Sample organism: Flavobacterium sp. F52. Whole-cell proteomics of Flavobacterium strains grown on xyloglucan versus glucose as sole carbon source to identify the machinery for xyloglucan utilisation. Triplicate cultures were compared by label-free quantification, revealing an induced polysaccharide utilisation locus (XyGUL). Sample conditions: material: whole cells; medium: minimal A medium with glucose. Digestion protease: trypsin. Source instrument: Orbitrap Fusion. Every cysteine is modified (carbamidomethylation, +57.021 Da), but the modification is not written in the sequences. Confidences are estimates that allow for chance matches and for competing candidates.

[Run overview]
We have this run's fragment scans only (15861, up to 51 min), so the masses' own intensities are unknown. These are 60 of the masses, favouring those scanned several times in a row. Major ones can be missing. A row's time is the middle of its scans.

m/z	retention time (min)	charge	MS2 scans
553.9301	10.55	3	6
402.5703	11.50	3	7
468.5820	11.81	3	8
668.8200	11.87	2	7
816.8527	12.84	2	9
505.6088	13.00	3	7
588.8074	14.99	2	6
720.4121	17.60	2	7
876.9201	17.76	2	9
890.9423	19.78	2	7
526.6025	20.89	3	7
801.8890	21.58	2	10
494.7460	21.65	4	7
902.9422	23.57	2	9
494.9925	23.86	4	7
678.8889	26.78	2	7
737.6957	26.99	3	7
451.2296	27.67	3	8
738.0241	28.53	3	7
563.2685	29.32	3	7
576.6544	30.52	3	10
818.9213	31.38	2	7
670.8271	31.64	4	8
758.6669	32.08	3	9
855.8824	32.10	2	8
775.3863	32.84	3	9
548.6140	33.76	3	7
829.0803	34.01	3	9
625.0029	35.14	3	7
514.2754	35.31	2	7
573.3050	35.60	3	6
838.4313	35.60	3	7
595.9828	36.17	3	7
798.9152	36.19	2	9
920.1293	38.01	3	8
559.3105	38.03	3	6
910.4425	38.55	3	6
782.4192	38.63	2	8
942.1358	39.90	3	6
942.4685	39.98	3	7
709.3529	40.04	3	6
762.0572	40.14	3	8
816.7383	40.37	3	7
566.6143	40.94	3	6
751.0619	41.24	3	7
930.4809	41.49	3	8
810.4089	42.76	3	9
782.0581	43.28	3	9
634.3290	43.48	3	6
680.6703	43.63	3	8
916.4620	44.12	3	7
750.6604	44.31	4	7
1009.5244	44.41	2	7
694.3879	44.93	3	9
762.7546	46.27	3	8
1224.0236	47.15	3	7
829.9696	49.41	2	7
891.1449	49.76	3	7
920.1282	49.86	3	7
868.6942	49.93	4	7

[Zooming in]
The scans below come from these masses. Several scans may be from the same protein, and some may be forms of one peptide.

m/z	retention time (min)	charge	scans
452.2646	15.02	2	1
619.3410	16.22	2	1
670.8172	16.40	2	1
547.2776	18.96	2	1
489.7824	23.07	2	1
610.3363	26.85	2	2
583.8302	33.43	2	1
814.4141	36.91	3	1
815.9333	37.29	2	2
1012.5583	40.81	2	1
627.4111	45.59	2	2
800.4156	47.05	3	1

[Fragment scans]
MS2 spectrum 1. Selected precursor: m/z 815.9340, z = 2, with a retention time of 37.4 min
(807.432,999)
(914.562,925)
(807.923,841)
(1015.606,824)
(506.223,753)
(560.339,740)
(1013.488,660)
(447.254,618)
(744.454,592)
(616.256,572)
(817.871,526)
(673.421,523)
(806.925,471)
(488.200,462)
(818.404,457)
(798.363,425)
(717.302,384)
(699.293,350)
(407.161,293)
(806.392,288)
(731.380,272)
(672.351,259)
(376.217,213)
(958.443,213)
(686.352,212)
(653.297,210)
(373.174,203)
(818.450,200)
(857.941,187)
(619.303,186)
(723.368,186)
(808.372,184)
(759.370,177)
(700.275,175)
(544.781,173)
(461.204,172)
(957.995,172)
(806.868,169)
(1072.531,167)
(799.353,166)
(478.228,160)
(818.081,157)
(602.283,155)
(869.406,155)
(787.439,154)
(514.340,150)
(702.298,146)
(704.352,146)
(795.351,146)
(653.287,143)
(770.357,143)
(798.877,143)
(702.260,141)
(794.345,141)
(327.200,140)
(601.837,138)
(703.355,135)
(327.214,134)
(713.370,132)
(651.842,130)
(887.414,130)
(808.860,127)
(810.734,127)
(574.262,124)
Proposed sequence: GLDSDQTVAAIIATQK
Match confidence: firm, 99%
Peaks accounted for: y3+ = 376.217; y4+ = 447.254; y5+ = 560.339; y6+ = 673.421; y7+ = 744.454; y9+ = 914.562; y10+ = 1015.606; b4+ = 373.174; b5+ = 488.200; b6+ = 616.256; b7+ = 717.302; b9+ = 887.414; b10+ = 958.443; b7-H2O+ = 699.293; b7-NH3+ = 700.275; b8-H2O+ = 798.363; b8-NH3+ = 799.353; b9-H2O+ = 869.406; parent-H2O++ = 806.925

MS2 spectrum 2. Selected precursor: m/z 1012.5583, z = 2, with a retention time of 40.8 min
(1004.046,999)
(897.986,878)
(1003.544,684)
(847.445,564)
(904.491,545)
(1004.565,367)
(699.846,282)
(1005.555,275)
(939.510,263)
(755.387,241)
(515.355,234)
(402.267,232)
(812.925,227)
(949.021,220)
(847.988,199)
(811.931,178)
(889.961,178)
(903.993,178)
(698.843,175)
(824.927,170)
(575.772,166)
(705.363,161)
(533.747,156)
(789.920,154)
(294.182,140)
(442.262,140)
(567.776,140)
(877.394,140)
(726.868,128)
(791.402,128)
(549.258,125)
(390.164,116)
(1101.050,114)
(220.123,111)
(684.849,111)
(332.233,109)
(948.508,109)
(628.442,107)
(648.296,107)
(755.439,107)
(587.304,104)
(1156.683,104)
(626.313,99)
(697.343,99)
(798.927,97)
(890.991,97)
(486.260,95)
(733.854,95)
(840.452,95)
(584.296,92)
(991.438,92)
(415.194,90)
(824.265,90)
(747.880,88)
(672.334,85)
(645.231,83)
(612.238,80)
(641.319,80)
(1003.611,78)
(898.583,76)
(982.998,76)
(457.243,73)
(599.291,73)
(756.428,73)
Proposed sequence: KTPEQHFSEIAQIIALAK
Match confidence: firm, 99%
Peaks accounted for: y4+ = 402.267; y5+ = 515.355; y6+ = 628.442; y11+ = 1156.683; y16++ = 897.986; y17++ = 948.508; b5+ = 584.296; b10++ = 599.291; b12++ = 698.843; b13++ = 755.387; b14++ = 811.931; b15++ = 847.445; b16++ = 903.993; b17++ = 939.510; y15-H2O++ = 840.452; b9-H2O++ = 533.747; b11-NH3++ = 626.313; parent-H2O++ = 1003.544; parent-NH3++ = 1004.046

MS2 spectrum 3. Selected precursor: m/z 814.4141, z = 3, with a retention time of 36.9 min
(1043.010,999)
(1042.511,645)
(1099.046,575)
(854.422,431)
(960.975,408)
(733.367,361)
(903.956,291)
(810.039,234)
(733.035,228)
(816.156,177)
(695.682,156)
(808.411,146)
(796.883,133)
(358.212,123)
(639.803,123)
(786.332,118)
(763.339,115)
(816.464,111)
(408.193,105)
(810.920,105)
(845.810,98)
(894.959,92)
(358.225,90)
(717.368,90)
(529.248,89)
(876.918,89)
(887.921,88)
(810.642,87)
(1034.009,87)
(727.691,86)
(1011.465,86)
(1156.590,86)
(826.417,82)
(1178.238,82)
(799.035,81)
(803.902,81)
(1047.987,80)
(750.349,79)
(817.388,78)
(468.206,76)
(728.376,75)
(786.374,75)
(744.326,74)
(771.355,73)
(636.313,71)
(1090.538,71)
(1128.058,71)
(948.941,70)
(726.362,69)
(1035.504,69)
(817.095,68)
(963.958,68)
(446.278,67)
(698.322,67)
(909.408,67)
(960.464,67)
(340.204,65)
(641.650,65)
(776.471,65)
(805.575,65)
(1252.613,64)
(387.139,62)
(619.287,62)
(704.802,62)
Proposed sequence: MIIYNVTTNIHESVHDQWLK
Match confidence: good, 90%
Peaks accounted for: y3+ = 446.278; y6+ = 826.417; y10++ = 639.803; y13++ = 803.902; y14++ = 854.422; y15++ = 903.956; y16++ = 960.975; y17++ = 1042.511; y18++ = 1099.046; y18+++ = 733.035; b3+ = 358.212; b14++ = 808.411; y15-H2O++ = 894.959; y17-NH3++ = 1034.009; y18-NH3++ = 1090.538; b3-H2O+ = 340.204; b6-NH3+ = 717.368; b13-NH3++ = 750.349; y18+++ iso1 = 733.367; y17++ iso1 = 1043.010

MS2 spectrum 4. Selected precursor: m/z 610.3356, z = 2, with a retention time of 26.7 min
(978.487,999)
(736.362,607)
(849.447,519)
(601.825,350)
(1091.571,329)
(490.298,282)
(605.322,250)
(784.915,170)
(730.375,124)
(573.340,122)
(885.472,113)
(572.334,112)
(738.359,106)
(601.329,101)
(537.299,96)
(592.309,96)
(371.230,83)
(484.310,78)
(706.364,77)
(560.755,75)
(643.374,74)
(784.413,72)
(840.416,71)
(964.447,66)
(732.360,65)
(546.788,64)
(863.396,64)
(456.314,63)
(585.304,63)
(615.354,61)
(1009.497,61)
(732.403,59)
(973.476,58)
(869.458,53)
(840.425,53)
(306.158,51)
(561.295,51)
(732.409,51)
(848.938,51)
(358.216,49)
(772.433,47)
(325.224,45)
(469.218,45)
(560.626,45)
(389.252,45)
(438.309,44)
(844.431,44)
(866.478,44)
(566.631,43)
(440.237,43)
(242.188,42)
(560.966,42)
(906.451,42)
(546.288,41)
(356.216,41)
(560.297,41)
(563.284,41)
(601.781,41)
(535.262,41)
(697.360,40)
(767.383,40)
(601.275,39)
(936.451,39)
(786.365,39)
Proposed sequence: KIEIMDTTLR
Match confidence: firm, 99%
Peaks accounted for: y3+ = 389.252; y4+ = 490.298; y5+ = 605.322; y6+ = 736.362; y7+ = 849.447; y8+ = 978.487; y9+ = 1091.571; y9++ = 546.288; b2+ = 242.188; b3+ = 371.230; b4+ = 484.310; b5+ = 615.354; b6+ = 730.375; a4+ = 456.314; parent-H2O++ = 601.329; parent-NH3++ = 601.825; int IEI = 356.216

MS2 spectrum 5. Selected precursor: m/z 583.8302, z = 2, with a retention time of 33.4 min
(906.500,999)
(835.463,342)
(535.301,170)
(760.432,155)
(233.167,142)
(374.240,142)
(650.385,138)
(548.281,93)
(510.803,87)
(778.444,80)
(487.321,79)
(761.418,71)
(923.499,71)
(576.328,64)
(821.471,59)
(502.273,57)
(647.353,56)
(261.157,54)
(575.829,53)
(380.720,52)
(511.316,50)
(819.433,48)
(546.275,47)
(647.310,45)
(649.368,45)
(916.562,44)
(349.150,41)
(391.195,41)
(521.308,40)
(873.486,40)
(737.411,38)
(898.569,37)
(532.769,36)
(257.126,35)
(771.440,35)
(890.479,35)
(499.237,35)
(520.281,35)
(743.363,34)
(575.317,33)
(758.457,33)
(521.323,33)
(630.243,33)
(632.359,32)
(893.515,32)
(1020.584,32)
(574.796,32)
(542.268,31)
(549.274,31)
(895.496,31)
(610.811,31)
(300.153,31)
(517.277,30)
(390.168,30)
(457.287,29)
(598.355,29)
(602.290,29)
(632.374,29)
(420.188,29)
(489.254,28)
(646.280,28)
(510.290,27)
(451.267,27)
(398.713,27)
Proposed sequence: FIAGQYINLK
Match confidence: firm, 99%
Peaks accounted for: y3+ = 374.240; y4+ = 487.321; y5+ = 650.385; y6+ = 778.444; y7+ = 835.463; y8+ = 906.500; y9++ = 510.290; b2+ = 261.157; b5+ = 517.277; y6-NH3+ = 761.418; a2+ = 233.167; parent-NH3++ = 575.317; int GQY = 349.150; int YIN = 391.195; int AGQY = 420.188

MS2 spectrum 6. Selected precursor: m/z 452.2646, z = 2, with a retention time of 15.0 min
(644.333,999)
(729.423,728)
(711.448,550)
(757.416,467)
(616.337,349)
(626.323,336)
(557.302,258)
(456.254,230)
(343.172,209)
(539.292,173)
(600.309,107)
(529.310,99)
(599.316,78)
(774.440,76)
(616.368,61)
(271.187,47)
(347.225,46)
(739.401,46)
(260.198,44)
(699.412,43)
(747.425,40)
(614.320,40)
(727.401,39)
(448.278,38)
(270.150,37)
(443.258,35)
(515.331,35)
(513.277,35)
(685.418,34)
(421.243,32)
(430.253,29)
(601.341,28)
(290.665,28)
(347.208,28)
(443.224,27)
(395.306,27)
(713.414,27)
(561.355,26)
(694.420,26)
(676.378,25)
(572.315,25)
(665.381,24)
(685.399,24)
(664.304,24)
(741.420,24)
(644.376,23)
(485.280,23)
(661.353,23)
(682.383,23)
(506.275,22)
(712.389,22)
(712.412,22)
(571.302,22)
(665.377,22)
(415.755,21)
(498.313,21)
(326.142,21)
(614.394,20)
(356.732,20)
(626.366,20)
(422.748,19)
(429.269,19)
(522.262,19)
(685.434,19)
Proposed sequence: RADLTSLK
Match confidence: firm, 99%
Peaks accounted for: y2+ = 260.198; y3+ = 347.225; y4+ = 448.278; y5+ = 561.355; y6+ = 676.378; y7+ = 747.425; b3+ = 343.172; b4+ = 456.254; b5+ = 557.302; b6+ = 644.333; b7+ = 757.416; y7-H2O+ = 729.423; b3-NH3+ = 326.142; b5-H2O+ = 539.292; b5-H2O++ = 270.150; b6-H2O+ = 626.323; b7-H2O+ = 739.401; a5+ = 529.310; a6+ = 616.337; parent-H2O++ = 443.258

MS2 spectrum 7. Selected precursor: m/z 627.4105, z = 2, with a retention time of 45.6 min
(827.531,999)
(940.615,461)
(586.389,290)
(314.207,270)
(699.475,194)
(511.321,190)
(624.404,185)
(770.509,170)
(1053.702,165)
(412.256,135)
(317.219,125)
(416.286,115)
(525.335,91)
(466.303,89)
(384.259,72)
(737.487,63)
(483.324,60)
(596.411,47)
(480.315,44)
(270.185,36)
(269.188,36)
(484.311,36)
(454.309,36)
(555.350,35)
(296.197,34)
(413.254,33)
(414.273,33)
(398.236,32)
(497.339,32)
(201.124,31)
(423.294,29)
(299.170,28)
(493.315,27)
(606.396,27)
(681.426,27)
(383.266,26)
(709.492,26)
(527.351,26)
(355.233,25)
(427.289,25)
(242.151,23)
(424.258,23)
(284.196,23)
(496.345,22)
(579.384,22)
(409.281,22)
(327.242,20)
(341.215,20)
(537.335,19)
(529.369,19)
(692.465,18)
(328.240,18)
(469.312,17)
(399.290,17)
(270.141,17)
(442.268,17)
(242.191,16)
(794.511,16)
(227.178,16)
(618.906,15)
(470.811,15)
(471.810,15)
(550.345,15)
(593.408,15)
Proposed sequence: SIILGAIGLVLGK
Match confidence: firm, 99%
Peaks accounted for: y3+ = 317.219; y4+ = 416.286; y5+ = 529.369; y6+ = 586.389; y7+ = 699.475; y8+ = 770.509; y9+ = 827.531; y9++ = 414.273; y10+ = 940.615; y10++ = 470.811; y11+ = 1053.702; y11++ = 527.351; b2+ = 201.124; b3+ = 314.207; b4+ = 427.289; b5+ = 484.311; b6+ = 555.350; b3-H2O+ = 296.197; b4-H2O+ = 409.281; b5-H2O+ = 466.303; b6-H2O+ = 537.335; parent-NH3++ = 618.906; int LGA = 242.151; int ILG = 284.196; int GAIG = 299.170; int ILGA = 355.233; int IGLV = 383.266

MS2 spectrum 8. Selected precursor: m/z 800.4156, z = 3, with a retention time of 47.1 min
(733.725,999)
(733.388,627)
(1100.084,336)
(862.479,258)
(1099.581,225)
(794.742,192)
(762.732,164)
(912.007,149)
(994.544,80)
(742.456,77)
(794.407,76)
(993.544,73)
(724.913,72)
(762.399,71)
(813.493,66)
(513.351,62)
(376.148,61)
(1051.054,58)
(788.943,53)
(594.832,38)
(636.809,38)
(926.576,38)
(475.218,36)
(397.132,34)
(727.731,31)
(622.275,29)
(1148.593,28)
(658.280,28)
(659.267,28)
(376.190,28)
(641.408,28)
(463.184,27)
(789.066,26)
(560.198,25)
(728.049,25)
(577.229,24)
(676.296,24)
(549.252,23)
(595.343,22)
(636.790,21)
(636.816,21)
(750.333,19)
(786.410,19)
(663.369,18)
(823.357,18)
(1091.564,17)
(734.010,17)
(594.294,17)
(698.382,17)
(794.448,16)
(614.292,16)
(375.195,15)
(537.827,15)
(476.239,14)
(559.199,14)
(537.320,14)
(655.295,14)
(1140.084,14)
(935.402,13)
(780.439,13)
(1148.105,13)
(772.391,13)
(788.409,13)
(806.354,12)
Proposed sequence: NSPDYVFQFLDFLATQPIKR
Match confidence: firm, 99%
Peaks accounted for: y4+ = 513.351; y5+ = 641.408; y6+ = 742.456; y7+ = 813.493; y8+ = 926.576; y9++ = 537.320; y10++ = 594.832; y12++ = 724.913; y13++ = 788.943; y14++ = 862.479; y15++ = 912.007; y16++ = 993.544; y17++ = 1051.054; y18++ = 1099.581; y18+++ = 733.388; y19+++ = 762.399; b5+ = 577.229; b6+ = 676.296; b7+ = 823.357; y13-NH3++ = 780.439; b4-NH3+ = 397.132; b5-NH3+ = 560.198; b6-H2O+ = 658.280; b6-NH3+ = 659.267; parent-H2O+++ = 794.407; parent-NH3+++ = 794.742; int PDY = 376.148; int SPDY = 463.184; int PDYV = 475.218; y18+++ iso1 = 733.725; y19+++ iso1 = 762.732; y18++ iso1 = 1100.084

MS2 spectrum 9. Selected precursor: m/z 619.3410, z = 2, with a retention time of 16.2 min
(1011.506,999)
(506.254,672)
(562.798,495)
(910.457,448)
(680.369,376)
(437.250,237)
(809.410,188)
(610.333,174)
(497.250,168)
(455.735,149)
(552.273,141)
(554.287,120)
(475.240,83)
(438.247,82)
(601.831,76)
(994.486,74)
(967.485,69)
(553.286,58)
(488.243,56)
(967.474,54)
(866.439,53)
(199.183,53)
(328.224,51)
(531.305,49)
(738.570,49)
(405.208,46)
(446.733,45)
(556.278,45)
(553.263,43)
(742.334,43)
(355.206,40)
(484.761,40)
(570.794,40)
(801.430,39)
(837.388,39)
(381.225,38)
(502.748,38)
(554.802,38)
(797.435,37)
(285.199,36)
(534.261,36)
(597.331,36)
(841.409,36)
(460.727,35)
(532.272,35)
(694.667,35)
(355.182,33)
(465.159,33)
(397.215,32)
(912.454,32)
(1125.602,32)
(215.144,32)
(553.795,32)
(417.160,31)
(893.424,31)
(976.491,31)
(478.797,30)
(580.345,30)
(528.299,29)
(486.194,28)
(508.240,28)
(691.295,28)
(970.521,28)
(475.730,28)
Proposed sequence: IITTEKDYVR
Match confidence: firm, 99%
Peaks accounted for: y3+ = 437.250; y4+ = 552.273; y5+ = 680.369; y6+ = 809.410; y6++ = 405.208; y7+ = 910.457; y7++ = 455.735; y8+ = 1011.506; y8++ = 506.254; y9++ = 562.798; b3+ = 328.224; b7+ = 801.430; y4-H2O+ = 534.261; y7-NH3+ = 893.424; y7-H2O++ = 446.733; y8-NH3+ = 994.486; y8-H2O++ = 497.250; y9-H2O++ = 553.795; y9-NH3++ = 554.287; parent-H2O++ = 610.333

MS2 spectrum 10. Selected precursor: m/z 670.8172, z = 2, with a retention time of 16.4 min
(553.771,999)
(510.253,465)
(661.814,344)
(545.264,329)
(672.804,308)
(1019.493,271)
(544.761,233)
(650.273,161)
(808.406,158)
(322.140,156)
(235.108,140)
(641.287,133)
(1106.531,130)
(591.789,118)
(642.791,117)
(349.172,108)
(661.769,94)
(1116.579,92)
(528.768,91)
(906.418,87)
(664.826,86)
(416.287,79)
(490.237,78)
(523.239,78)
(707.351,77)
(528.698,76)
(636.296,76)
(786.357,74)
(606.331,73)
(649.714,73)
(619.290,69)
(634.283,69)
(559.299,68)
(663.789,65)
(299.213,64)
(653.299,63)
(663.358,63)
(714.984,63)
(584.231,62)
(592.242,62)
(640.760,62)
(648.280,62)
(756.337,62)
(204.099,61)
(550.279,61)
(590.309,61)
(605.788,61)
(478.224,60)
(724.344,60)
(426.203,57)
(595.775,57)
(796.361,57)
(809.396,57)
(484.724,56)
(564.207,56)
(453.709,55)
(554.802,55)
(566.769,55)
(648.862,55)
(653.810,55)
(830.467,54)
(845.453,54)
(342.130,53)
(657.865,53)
Proposed sequence: no reliable match

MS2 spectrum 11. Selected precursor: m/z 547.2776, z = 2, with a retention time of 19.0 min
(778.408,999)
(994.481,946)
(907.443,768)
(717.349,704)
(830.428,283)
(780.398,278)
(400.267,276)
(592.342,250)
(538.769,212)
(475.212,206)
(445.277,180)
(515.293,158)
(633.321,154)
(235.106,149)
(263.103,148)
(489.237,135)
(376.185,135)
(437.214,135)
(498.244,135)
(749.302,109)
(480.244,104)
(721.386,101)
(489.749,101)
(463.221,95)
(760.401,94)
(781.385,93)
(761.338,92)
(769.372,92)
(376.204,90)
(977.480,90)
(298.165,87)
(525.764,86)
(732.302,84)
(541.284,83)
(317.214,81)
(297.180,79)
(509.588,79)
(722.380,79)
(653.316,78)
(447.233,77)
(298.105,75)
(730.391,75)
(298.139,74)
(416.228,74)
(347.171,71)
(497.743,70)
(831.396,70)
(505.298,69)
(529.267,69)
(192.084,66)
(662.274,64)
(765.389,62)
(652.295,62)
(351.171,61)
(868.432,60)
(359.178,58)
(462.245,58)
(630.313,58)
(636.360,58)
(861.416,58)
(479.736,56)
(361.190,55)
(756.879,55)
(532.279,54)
Proposed sequence: VSEGEFQAVK
Match confidence: firm, 99%
Peaks accounted for: y3+ = 317.214; y4+ = 445.277; y5+ = 592.342; y6+ = 721.386; y7+ = 778.408; y8+ = 907.443; y9+ = 994.481; y9++ = 497.743; y7-H2O+ = 760.401; y9-NH3++ = 489.237; b3-H2O+ = 298.139; parent-NH3++ = 538.769; int FQA = 347.171
Apparently also in the isolation window: DFLSDDPKR, 2+, precursor 546.77. Ions: b2+ = 263.103; b3+ = 376.185; y3+ = 400.267; y4+ = 515.293; y6+ = 717.349; y7+ = 830.428

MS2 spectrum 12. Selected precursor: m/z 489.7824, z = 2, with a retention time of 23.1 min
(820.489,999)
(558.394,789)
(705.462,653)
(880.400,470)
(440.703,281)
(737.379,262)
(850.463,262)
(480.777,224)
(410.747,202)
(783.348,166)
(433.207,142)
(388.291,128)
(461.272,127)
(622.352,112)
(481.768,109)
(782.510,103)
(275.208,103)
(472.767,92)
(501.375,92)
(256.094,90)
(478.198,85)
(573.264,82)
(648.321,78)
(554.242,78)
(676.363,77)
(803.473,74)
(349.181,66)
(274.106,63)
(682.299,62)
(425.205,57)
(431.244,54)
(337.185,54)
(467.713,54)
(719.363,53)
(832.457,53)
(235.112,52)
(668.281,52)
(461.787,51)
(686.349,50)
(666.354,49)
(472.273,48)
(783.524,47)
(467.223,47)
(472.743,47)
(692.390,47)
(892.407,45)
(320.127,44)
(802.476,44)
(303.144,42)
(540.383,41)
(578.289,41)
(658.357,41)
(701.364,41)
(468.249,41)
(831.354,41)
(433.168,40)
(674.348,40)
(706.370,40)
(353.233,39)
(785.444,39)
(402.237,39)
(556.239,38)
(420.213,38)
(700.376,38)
Proposed sequence: GTDFGLLKK
Match confidence: firm, 99%
Peaks accounted for: y2+ = 275.208; y3+ = 388.291; y4+ = 501.375; y5+ = 558.394; y6+ = 705.462; y6++ = 353.233; y7+ = 820.489; y7++ = 410.747; y8++ = 461.272; b3+ = 274.106; b5+ = 478.198; b8+ = 832.457; y7-H2O+ = 802.476; y7-NH3+ = 803.473; y7-NH3++ = 402.237; b3-H2O+ = 256.094; b6-H2O+ = 573.264; b7-H2O+ = 686.349; parent-H2O++ = 480.777; int DFGL = 433.207

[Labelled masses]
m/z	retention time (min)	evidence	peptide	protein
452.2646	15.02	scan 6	RADLTSLK	DNA repair protein RecN (A0ABY0LRM6)
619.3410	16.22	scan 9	IITTEKDYVR	lpxK
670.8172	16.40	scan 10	unlabelled	-
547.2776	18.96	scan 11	VSEGEFQAVK	(R)-citramalate synthase (A0A444W2W8)
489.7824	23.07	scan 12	GTDFGLLKK	DNA repair protein RecN (A0ABY0LRM6)
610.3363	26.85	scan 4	KIEIMDTTLR	(R)-citramalate synthase (A0A444W2W8)
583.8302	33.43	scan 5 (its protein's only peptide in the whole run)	FIAGQYINLK	Ferredoxin (A0A444W2K8) (rests on one peptide)
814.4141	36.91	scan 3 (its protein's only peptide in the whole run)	MIIYNVTTNIHESVHDQWLK	DUF4286 domain containing protein (A0A1G5CB24) (rests on one peptide)
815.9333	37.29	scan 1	GLDSDQTVAAIIATQK	(R)-citramalate synthase (A0A444W2W8)
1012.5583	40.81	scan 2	KTPEQHFSEIAQIIALAK	a variant or close relative of (R)-citramalate synthase (A0A444W2W8)
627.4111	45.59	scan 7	SIILGAIGLVLGK	DNA repair protein RecN (A0ABY0LRM6)
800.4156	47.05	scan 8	NSPDYVFQFLDFLATQPIKR	(R)-citramalate synthase (A0A444W2W8)

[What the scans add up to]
- Scans 1, 2, 4, 8 and 11: 5 peptides of (R)-citramalate synthase (NU08_0889, A0A444W2W8, Flavobacterium anhuiense) or of its close relatives.
- Scans 6, 7 and 12: 3 peptides of DNA repair protein RecN (SAMN02927916_2515, A0ABY0LRM6, Flavobacterium anhuiense). These scans cover residues 36-56 and 419-427 of its 550 residues.